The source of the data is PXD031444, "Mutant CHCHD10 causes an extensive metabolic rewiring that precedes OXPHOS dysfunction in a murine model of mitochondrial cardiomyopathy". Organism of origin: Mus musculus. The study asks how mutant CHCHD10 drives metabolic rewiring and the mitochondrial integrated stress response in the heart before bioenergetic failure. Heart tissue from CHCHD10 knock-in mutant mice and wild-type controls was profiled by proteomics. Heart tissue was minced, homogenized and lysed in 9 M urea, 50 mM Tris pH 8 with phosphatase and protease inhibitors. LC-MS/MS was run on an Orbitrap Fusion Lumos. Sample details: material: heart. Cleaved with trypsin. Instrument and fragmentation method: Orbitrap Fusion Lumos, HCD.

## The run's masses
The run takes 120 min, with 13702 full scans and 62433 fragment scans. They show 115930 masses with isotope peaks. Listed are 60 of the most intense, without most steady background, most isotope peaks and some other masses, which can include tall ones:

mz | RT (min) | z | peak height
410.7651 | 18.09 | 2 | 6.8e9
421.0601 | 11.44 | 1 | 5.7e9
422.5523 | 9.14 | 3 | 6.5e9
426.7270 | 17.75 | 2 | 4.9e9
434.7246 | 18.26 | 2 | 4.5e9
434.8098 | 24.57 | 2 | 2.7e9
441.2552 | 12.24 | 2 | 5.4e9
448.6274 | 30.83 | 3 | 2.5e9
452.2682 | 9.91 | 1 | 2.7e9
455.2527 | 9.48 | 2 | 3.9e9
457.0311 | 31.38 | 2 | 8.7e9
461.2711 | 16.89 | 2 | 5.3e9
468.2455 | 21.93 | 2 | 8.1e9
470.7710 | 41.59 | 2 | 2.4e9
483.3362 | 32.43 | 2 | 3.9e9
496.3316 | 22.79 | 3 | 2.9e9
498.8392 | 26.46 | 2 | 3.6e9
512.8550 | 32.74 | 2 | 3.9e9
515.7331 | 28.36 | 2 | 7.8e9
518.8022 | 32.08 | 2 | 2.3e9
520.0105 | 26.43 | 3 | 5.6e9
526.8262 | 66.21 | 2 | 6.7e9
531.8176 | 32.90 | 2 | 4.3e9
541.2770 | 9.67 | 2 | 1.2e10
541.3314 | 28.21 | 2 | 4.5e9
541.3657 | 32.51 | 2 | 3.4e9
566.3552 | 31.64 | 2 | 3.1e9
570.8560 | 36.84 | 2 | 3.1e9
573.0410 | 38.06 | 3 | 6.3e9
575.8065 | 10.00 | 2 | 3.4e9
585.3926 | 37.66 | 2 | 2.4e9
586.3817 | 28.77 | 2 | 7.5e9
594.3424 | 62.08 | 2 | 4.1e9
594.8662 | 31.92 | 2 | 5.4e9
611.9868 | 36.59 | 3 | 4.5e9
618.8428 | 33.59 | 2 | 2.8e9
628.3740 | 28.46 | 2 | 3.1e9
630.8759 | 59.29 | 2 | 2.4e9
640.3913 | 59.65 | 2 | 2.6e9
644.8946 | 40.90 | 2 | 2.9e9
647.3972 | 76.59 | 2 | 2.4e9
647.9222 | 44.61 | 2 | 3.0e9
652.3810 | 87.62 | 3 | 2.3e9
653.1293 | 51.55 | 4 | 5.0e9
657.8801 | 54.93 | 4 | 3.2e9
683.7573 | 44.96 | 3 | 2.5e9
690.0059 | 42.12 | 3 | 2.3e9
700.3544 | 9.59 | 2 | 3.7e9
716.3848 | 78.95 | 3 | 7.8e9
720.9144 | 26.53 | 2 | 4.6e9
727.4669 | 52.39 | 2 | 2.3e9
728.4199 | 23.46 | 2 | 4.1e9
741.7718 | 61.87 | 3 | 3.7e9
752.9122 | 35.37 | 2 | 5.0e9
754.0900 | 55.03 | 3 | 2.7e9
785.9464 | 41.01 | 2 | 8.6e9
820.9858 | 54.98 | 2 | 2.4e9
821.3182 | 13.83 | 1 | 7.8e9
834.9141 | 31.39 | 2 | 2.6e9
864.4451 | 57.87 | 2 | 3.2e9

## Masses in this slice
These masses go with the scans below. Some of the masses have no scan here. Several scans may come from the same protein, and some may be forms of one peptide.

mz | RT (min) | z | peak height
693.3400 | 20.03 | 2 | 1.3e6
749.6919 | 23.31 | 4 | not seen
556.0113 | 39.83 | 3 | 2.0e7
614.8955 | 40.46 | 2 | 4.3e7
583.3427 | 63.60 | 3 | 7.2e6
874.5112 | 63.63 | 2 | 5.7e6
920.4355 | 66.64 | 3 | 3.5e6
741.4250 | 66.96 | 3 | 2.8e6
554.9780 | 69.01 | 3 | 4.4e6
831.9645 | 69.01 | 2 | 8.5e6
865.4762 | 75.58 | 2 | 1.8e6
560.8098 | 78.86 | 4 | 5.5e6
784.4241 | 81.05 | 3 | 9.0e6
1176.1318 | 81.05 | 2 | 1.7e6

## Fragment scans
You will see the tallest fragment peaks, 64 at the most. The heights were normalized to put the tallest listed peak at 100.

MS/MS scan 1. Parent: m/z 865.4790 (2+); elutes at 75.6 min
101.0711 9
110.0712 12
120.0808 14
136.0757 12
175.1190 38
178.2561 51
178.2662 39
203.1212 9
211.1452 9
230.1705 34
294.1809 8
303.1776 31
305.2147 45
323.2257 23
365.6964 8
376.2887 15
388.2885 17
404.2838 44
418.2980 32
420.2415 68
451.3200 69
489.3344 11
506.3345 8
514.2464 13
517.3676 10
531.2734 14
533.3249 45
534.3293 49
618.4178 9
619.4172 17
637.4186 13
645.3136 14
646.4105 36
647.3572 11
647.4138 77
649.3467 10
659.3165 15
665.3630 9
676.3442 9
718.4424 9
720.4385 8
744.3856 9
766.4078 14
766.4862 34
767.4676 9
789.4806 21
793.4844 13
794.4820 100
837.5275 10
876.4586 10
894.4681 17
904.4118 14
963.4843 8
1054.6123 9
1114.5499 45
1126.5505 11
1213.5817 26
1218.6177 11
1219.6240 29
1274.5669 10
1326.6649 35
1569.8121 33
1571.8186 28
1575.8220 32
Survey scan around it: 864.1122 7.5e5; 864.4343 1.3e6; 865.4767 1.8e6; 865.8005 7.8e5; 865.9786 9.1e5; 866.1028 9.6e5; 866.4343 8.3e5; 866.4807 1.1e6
Potential peptides:
* [TMTpro]-VISYSLSPFEQR, probability 0.99
Source protein: Cytochrome b-c1 complex subunit 8 (Uqcrq, Q9CQ69)
Fragment ions: 101.0711: imm(Q), 120.0808: imm(F), 136.0757: imm(Y), 175.1190: y1, 303.1776: y2, 305.2147: whole tag, 376.2887: a1, 404.2838: b1, 517.3676: b2, 659.3165: y5-NH3, 676.3442: y5, 767.4676: b4, 876.4586: y7, 963.4843: y8, 1054.6123: b7, 1126.5505: y9, 1213.5817: y10, 1326.6649: y11

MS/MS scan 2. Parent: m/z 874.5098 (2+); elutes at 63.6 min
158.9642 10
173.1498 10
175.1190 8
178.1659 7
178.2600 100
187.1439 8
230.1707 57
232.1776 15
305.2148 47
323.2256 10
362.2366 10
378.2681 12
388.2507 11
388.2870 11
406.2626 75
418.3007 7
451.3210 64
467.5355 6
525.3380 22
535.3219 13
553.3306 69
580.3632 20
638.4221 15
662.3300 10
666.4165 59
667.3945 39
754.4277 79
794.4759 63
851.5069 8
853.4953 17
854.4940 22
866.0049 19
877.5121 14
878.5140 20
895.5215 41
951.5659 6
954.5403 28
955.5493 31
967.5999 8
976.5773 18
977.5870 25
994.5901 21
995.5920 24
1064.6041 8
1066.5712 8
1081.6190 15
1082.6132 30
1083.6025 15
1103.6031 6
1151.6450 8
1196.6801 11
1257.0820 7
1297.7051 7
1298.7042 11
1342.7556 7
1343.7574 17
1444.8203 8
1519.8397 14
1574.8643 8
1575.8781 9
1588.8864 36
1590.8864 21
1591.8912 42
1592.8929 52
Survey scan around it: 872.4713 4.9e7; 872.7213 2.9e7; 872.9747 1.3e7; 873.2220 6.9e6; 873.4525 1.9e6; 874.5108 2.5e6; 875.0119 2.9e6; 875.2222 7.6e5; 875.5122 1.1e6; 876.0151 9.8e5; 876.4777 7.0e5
Potential peptides:
* [TMTpro]-TFLQTVSSEK[TMTpro], probability 0.99
Source protein: Large ribosomal subunit protein mL53 (Mrpl53, Q9D1H8)
Fragment ions: 305.2148: whole tag, 378.2681: a1, 406.2626: b1, 451.3210: y1, 525.3380: a2, 535.3219: b2-H2O, 553.3306: b2, 580.3632: y2, 638.4221: a3, 666.4165: b3, 667.3945: y3, 754.4277: y4, 794.4759: b4, 853.4953: y5, 877.5121: b5-H2O, 895.5215: b5, 954.5403: y6, 955.5493: y6 M+1, 976.5773: b6-H2O, 994.5901: b6, 995.5920: b6 M+1, 1064.6041: b7-NH3, 1081.6190: b7, 1297.7051: b9, 1298.7042: b9 M+1, 1342.7556: y9

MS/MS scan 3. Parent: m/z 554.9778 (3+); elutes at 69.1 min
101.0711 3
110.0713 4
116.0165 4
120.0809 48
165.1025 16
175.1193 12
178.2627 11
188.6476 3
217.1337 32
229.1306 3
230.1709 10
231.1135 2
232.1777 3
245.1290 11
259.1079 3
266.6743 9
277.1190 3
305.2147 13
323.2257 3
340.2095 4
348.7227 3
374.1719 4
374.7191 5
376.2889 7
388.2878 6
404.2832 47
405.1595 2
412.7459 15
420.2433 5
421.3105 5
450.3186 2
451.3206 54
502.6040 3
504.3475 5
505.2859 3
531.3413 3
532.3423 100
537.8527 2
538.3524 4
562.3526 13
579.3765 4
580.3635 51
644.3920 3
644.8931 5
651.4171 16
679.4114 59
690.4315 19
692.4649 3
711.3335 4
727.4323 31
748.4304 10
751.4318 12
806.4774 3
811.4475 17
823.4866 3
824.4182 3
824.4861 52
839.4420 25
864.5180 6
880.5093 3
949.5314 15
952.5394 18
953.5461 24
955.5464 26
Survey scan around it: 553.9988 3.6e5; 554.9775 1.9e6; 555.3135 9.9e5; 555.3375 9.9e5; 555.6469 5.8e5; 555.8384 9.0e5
Potential peptides:
* [TMTpro]-VQFC[Carbamidomethyl]PFEK[TMTpro], probability 0.99
Source protein: Large ribosomal subunit protein mL53 (Mrpl53, Q9D1H8)
Fragment ions: 101.0711: imm(Q), 120.0809: imm(F), 217.1337: PF-CO internal, 245.1290: PF internal, 259.1079: FE-H2O internal, 277.1190: FE internal, 305.2147: whole tag, 374.1719: PFE internal, 376.2889: a1, 404.2832: b1, 405.1595: FC[Carbamidomethyl]P internal, 412.7459: y4 2+, 451.3206: y1, 504.3475: a2, 532.3423: b2, 562.3526: y2-H2O, 580.3635: y2, 651.4171: a3, 679.4114: b3, 727.4323: y3, 806.4774: y4-H2O, 811.4475: a4, 824.4861: y4, 839.4420: b4

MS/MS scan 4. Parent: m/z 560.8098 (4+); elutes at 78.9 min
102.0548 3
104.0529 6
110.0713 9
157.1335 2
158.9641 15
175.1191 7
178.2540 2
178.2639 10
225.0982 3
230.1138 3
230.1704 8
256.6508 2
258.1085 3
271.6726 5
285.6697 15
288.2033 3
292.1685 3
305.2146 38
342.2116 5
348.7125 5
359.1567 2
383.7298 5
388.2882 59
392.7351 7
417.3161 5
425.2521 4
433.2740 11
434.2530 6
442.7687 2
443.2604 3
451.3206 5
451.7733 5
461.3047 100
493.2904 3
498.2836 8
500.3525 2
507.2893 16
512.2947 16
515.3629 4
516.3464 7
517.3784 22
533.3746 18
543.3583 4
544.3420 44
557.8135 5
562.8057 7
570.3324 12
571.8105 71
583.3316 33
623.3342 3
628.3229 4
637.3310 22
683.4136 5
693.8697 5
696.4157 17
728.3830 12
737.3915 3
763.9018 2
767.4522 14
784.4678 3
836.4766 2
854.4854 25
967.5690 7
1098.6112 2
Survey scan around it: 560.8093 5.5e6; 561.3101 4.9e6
Potential peptides:
* [TMTpro]-GAHLTTQEMLSALASHIR, probability 0.99
Source protein: Large ribosomal subunit protein mL53 (Mrpl53, Q9D1H8)
Fragment ions: 102.0548: imm(E), 104.0529: imm(M), 110.0713: imm(H), 175.1191: y1, 225.0982: SH internal, 230.1138: TQ internal, 256.6508: y4 2+, 258.1085: QE internal, 285.6697: b3 2+, 288.2033: y2, 292.1685: y5 2+, 305.2146: whole tag, 342.2116: b4 2+, 348.7125: y6 2+, 359.1567: TQE internal, 383.7298: b5-H2O 2+, 392.7351: b5 2+, 433.2740: b2, 434.2530: b6-H2O 2+, 443.2604: b6 2+, 498.2836: b7-H2O 2+, 507.2893: b7 2+, 512.2947: y4, 562.8057: b8-H2O 2+, 570.3324: b3, 571.8105: b8 2+, 583.3316: y5, 628.3229: b9-H2O 2+, 637.3310: b9 2+, 683.4136: b4, 693.8697: b10 2+, 696.4157: y6, 728.3830: b11-H2O 2+, 737.3915: b11 2+, 763.9018: b12-H2O 2+, 767.4522: y7, 784.4678: b5, 836.4766: y8-H2O, 854.4854: y8, 967.5690: y9, 1098.6112: y10

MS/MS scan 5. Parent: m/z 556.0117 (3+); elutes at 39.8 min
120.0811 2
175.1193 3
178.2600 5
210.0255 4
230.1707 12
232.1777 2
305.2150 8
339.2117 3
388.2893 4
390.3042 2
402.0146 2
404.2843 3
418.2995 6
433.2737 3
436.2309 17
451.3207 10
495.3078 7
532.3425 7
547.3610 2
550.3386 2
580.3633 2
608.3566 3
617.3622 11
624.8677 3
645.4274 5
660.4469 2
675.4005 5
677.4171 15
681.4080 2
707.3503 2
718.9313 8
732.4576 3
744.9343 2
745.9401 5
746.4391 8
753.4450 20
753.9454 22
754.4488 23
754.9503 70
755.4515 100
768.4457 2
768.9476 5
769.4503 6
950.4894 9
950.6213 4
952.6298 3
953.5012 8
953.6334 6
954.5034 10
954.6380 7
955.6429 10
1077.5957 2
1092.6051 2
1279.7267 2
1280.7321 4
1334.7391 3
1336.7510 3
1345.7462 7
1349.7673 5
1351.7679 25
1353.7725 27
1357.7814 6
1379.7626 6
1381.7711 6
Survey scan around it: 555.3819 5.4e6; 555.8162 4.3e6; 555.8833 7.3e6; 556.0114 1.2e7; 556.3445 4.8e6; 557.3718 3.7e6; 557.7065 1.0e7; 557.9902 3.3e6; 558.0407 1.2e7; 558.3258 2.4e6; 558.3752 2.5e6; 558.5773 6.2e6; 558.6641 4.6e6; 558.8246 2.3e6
Potential peptides:
* [TMTpro]-LNLSTRPEK[TMTpro], probability 0.90
Source protein: Threonine--tRNA ligase 1, cytoplasmic (Tars1, Q9D0R2)
Fragment ions: 305.2150: whole tag, 339.2117: y3 2+, 390.3042: a1, 418.2995: b1, 451.3207: y1, 495.3078: b6 2+, 532.3425: b2, 550.3386: precursor-NH3 3+, 580.3633: y2, 608.3566: b8 2+, 624.8677: y8 2+, 645.4274: b3, 677.4171: y3, 732.4576: b4

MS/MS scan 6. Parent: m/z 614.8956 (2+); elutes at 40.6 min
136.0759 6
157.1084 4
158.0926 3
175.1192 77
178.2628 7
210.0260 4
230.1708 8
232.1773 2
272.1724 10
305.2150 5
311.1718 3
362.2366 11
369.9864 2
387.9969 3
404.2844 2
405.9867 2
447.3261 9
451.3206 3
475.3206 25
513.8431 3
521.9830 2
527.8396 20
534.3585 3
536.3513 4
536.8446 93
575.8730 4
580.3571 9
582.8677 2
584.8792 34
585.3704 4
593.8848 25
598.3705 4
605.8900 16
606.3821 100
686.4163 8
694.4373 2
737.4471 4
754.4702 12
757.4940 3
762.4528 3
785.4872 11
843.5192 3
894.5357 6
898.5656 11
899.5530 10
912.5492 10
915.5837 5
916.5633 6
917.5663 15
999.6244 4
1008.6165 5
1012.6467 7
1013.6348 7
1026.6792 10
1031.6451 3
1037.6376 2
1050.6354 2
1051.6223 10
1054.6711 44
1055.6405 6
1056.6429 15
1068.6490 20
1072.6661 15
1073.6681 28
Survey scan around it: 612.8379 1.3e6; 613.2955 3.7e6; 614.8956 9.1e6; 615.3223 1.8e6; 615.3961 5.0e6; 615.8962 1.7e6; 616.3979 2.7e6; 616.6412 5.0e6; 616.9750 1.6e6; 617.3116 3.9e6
Potential peptides:
* [TMTpro]-GIPNVLRR, probability 0.95
Source protein: Cytochrome b-c1 complex subunit 8 (Uqcrq, Q9CQ69)
Fragment ions: 157.1084: y1-H2O, 158.0926: y1-NH3, 175.1192: y1, 305.2150: whole tag, 311.1718: PNV internal, 362.2366: b1, 447.3261: a2, 475.3206: b2, 527.8396: b7 2+, 580.3571: PNVLR internal, 605.8900: precursor-H2O 2+, 606.3821: precursor-NH3 2+, 686.4163: b4, 737.4471: y6-NH3, 754.4702: y6, 757.4940: a5, 785.4872: b5, 898.5656: b6, 1026.6792: a7, 1037.6376: b7-NH3, 1054.6711: b7

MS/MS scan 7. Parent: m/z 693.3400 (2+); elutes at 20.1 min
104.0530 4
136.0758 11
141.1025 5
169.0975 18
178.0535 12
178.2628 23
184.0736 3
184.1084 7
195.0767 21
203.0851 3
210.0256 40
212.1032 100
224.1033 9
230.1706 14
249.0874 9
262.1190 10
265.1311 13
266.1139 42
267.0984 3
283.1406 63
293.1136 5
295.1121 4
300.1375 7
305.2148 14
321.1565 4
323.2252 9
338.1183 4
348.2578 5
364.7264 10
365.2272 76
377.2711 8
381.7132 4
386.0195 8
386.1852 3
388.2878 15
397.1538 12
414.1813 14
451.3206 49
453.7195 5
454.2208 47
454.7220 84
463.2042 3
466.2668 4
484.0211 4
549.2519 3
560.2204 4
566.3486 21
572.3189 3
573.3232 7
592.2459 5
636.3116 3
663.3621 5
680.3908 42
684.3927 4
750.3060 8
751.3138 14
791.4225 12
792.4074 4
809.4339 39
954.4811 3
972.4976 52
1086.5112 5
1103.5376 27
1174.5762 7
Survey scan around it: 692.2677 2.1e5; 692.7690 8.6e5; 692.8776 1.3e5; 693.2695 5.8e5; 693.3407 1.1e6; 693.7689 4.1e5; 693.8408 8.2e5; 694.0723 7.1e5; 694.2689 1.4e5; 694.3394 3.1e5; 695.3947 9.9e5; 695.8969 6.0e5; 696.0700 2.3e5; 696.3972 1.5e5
Potential peptides:
* NPAMYENDK[TMTpro], probability 0.99
Source protein: Cytochrome b-c1 complex subunit 8 (Uqcrq, Q9CQ69)
Fragment ions: 104.0530: imm(M), 136.0758: imm(Y), 141.1025: PA-CO internal, 169.0975: PA internal, 184.1084: a2, 195.0767: b2-NH3, 203.0851: AM internal, 212.1032: b2, 265.1311: b3-H2O, 266.1139: b3-NH3, 283.1406: b3, 293.1136: YE internal, 295.1121: MY internal, 300.1375: PAM internal, 305.2148: whole tag, 386.1852: a4, 397.1538: b4-NH3, 414.1813: b4, 451.3206: y1, 463.2042: PAMY internal, 560.2204: b5-NH3, 566.3486: y2, 592.2459: PAMYE internal, 636.3116: y8 2+, 663.3621: y3-NH3, 680.3908: y3, 791.4225: y4-H2O, 792.4074: y4-NH3, 809.4339: y4, 954.4811: y5-H2O, 972.4976: y5, 1086.5112: y6-NH3, 1103.5376: y6, 1174.5762: y7

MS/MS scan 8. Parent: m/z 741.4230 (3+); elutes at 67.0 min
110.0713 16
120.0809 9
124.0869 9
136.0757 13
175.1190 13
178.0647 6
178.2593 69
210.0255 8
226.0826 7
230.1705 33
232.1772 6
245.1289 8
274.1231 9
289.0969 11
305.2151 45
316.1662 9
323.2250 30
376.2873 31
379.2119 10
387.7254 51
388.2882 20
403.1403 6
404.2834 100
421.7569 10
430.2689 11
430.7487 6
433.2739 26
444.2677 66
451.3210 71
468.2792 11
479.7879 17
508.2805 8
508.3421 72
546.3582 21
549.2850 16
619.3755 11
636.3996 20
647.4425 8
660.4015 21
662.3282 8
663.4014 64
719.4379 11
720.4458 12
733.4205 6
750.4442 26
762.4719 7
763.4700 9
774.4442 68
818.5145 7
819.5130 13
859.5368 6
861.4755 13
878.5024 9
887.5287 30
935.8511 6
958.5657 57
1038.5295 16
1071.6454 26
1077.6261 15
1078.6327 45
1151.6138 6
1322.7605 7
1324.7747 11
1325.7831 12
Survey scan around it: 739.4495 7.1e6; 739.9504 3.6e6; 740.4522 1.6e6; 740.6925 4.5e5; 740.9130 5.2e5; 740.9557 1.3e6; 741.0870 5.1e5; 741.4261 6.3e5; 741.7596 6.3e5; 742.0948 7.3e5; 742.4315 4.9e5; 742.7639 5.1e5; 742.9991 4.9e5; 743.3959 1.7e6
Potential peptides:
* [TMTpro]-QLNNLALLC[Carbamidomethyl]QNQGK[TMTpro], probability 0.99
Source protein: Kinesin light chain 1 (Klc1, O88447) (or a close relative)
Fragment ions: 305.2151: whole tag, 403.1403: C[Carbamidomethyl]QN internal, 433.2739: b1, 451.3210: y1, 508.3421: y2, 546.3582: b2, 619.3755: y3-NH3, 636.3996: y3, 660.4015: b3, 733.4205: y4-NH3, 750.4442: y4, 774.4442: b4, 859.5368: a5, 861.4755: y5-NH3, 878.5024: y5, 887.5287: b5, 958.5657: b6, 1038.5295: y6, 1071.6454: b7, 1151.6138: y7

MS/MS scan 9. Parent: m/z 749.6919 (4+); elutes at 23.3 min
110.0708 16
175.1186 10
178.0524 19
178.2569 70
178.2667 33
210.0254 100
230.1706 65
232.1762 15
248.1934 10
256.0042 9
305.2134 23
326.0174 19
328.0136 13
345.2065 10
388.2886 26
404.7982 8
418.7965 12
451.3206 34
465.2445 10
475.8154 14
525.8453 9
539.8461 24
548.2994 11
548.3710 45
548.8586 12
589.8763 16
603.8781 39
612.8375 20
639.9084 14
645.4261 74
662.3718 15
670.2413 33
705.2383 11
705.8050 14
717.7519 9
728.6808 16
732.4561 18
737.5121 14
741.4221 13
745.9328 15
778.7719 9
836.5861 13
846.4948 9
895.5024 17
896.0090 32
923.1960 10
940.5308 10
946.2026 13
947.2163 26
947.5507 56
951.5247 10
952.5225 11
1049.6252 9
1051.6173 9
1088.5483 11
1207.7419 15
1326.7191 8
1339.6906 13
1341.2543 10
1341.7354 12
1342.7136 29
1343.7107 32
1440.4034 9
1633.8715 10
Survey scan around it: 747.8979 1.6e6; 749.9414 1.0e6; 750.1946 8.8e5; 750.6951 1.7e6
Potential peptides:
* [TMTpro]-K[TMTpro]VNQQPNANDK[TMTpro]NSPPK[TMTpro], probability 0.99
Source protein: Ubiquitin carboxyl-terminal hydrolase 14 (Usp14, Q9JMA1)
Fragment ions: 305.2134: whole tag, 418.7965: b2 2+, 451.3206: y1, 475.8154: b3 2+, 539.8461: b4 2+, 548.3710: y2, 603.8781: b5 2+, 639.9084: y6 2+, 645.4261: y3, 732.4561: y4, 737.5121: b1, 745.9328: y8-NH3 2+, 836.5861: b2, 846.4948: y5, 895.5024: y11 2+, 896.0090: y11 2+ M+1

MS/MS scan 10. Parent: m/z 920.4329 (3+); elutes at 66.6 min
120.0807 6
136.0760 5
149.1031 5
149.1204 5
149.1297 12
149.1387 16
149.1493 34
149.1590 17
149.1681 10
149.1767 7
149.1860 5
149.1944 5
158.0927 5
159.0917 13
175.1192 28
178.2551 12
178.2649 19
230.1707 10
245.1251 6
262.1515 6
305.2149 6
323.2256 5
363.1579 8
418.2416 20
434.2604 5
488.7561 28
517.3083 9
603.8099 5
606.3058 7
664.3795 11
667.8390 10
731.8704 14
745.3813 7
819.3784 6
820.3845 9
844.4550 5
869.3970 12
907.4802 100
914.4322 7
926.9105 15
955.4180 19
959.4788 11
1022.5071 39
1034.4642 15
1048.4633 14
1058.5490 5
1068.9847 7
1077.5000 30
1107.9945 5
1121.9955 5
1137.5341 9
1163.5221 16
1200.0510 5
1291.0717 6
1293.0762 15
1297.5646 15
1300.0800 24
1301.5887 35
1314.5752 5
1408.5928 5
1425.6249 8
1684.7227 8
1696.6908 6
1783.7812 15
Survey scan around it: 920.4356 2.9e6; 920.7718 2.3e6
Potential peptides:
* [TMTpro]-EGDRVDVMQQC[Carbamidomethyl]DDGWFVGVSR, probability 0.99
Source protein: Vinexin (Sorbs3, Q9R1Z8)
Fragment ions: 120.0807: imm(F), 158.0927: y1-NH3, 159.0917: imm(W), 175.1192: y1, 245.1251: y2-NH3, 262.1515: y2, 305.2149: whole tag, 418.2416: y4, 434.2604: b1, 488.7561: b6 2+, 517.3083: y5, 603.8099: b8 2+, 606.3058: b3, 664.3795: y6, 667.8390: b9 2+, 731.8704: b10 2+, 745.3813: b4-NH3, 844.4550: b5-NH3, 869.3970: b12 2+, 907.4802: y8, 914.4322: precursor-H2O 3+, 926.9105: b13 2+, 955.4180: b14 2+, 959.4788: b6-NH3, 1022.5071: y9, 1048.4633: b15 2+, 1058.5490: b7-NH3, 1068.9847: y18-NH3 2+, 1077.5000: y18 2+, 1121.9955: b16 2+, 1137.5341: y10, 1163.5221: y20 2+, 1200.0510: b18 2+, 1297.5646: y11, 1408.5928: y12-NH3, 1425.6249: y12, 1684.7227: y14, 1783.7812: y15

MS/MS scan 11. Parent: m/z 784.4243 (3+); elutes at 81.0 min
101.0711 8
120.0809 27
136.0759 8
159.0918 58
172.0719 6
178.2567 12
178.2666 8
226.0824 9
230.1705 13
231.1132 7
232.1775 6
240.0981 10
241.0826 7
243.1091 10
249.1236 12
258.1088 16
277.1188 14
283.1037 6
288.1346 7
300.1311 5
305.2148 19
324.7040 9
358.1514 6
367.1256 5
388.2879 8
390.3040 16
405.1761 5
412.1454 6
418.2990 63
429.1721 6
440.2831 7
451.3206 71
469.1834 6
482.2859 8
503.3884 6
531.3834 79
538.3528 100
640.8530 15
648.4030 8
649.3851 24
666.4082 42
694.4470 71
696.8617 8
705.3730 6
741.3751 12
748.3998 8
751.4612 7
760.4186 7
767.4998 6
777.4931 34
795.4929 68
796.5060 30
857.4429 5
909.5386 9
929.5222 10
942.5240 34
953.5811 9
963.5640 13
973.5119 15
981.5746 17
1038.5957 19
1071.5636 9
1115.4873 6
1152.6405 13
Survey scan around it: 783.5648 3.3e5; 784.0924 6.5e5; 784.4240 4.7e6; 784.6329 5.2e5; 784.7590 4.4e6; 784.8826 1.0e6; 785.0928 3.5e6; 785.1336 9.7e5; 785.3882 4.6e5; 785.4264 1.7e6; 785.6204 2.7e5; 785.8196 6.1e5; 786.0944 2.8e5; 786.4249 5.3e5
Potential peptides:
* [TMTpro]-LIYTWGNQEFEQSK[TMTpro], probability 0.99
Source protein: Cytochrome b-c1 complex subunit 8 (Uqcrq, Q9CQ69)
Fragment ions: 101.0711: imm(Q), 120.0809: imm(F), 136.0759: imm(Y), 159.0918: imm(W), 172.0719: GN internal, 240.0981: QE-H2O internal, 243.1091: NQ internal, 249.1236: EF-CO internal, 258.1088: QE internal, 277.1188: EF internal, 288.1346: TW internal, 300.1311: GNQ internal, 305.2148: whole tag, 324.7040: y3-H2O 2+, 358.1514: WGN internal, 390.3040: a1, 405.1761: QEF internal, 418.2990: b1, 429.1721: GNQE internal, 451.3206: y1, 503.3884: a2, 531.3834: b2, 538.3528: y2, 648.4030: y3-H2O, 649.3851: y3-NH3, 666.4082: y3, 694.4470: b3, 767.4998: a4, 795.4929: b4, 942.5240: y5, 953.5811: a5, 963.5640: b5-H2O, 981.5746: b5, 1038.5957: b6, 1071.5636: y6, 1152.6405: b7

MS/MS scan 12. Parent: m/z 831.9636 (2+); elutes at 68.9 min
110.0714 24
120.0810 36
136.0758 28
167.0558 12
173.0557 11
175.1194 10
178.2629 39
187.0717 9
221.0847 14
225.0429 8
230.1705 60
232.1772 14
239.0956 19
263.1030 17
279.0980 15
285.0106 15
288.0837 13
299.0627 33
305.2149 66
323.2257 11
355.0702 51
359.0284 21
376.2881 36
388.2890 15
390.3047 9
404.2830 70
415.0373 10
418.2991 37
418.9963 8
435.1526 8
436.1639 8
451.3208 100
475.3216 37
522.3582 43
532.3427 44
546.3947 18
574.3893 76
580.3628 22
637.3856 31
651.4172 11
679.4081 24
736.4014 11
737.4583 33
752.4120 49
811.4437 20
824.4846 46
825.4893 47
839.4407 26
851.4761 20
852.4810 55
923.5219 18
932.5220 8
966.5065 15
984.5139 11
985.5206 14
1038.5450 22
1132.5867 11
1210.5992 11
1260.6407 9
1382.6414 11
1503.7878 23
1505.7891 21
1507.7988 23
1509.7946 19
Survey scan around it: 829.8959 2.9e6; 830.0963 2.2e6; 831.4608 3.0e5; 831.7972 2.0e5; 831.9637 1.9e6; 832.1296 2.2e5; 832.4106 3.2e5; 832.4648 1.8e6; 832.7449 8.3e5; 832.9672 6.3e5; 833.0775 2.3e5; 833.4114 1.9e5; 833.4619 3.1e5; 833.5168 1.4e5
Same neutral mass as scan 3, at another charge and at about the same time. Recurring here: scan 3's b1, b2, b3, b4, y1, y2 and y4.
Potential peptides:
* [TMTpro]-VQFC[Carbamidomethyl]PFEK[TMTpro], probability 0.95
Source protein: Large ribosomal subunit protein mL53 (Mrpl53, Q9D1H8)
Fragment ions: 120.0810: imm(F), 305.2149: whole tag, 376.2881: a1, 404.2830: b1, 436.1639: QFC[Carbamidomethyl] internal, 451.3208: y1, 532.3427: b2, 580.3628: y2, 651.4172: a3, 679.4081: b3, 811.4437: a4, 824.4846: y4, 825.4893: y4 M+1, 839.4407: b4, 966.5065: y5-H2O, 984.5139: y5

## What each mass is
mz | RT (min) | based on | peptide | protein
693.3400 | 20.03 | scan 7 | NPAMYENDK[TMTpro] | Uqcrq
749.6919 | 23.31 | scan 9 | [TMTpro]-K[TMTpro]VNQQPNANDK[TMTpro]NSPPK[TMTpro] | Usp14
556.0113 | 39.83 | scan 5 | [TMTpro]-LNLSTRPEK[TMTpro] | Tars1
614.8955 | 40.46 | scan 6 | [TMTpro]-GIPNVLRR | Uqcrq
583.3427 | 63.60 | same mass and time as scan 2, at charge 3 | [TMTpro]-TFLQTVSSEK[TMTpro] | Mrpl53
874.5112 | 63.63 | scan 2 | [TMTpro]-TFLQTVSSEK[TMTpro] | Mrpl53
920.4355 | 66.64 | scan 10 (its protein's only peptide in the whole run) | [TMTpro]-EGDRVDVMQQC[Carbamidomethyl]DDGWFVGVSR | Sorbs3 (rests on one peptide)
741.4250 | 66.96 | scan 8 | [TMTpro]-QLNNLALLC[Carbamidomethyl]QNQGK[TMTpro] | Klc1 (or a close relative)
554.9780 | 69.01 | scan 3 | [TMTpro]-VQFC[Carbamidomethyl]PFEK[TMTpro] | Mrpl53
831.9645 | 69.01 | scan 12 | [TMTpro]-VQFC[Carbamidomethyl]PFEK[TMTpro] | Mrpl53
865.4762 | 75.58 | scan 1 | [TMTpro]-VISYSLSPFEQR | Uqcrq
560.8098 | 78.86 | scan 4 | [TMTpro]-GAHLTTQEMLSALASHIR | Mrpl53
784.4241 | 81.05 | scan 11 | [TMTpro]-LIYTWGNQEFEQSK[TMTpro] | Uqcrq
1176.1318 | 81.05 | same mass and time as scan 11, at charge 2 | [TMTpro]-LIYTWGNQEFEQSK[TMTpro] | Uqcrq

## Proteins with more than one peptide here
- Scans 1, 6, 7 and 11: 4 peptides of Cytochrome b-c1 complex subunit 8 (Uqcrq, Q9CQ69). These scans cover residues 14-25, 34-41, 58-71 and 74-82 of its 82 residues.
- Scans 2, 3, 4 and 12: 3 peptides of Large ribosomal subunit protein mL53 (Mrpl53, Q9D1H8). These scans cover residues 18-25, 32-41 and 78-95 of its 118 residues.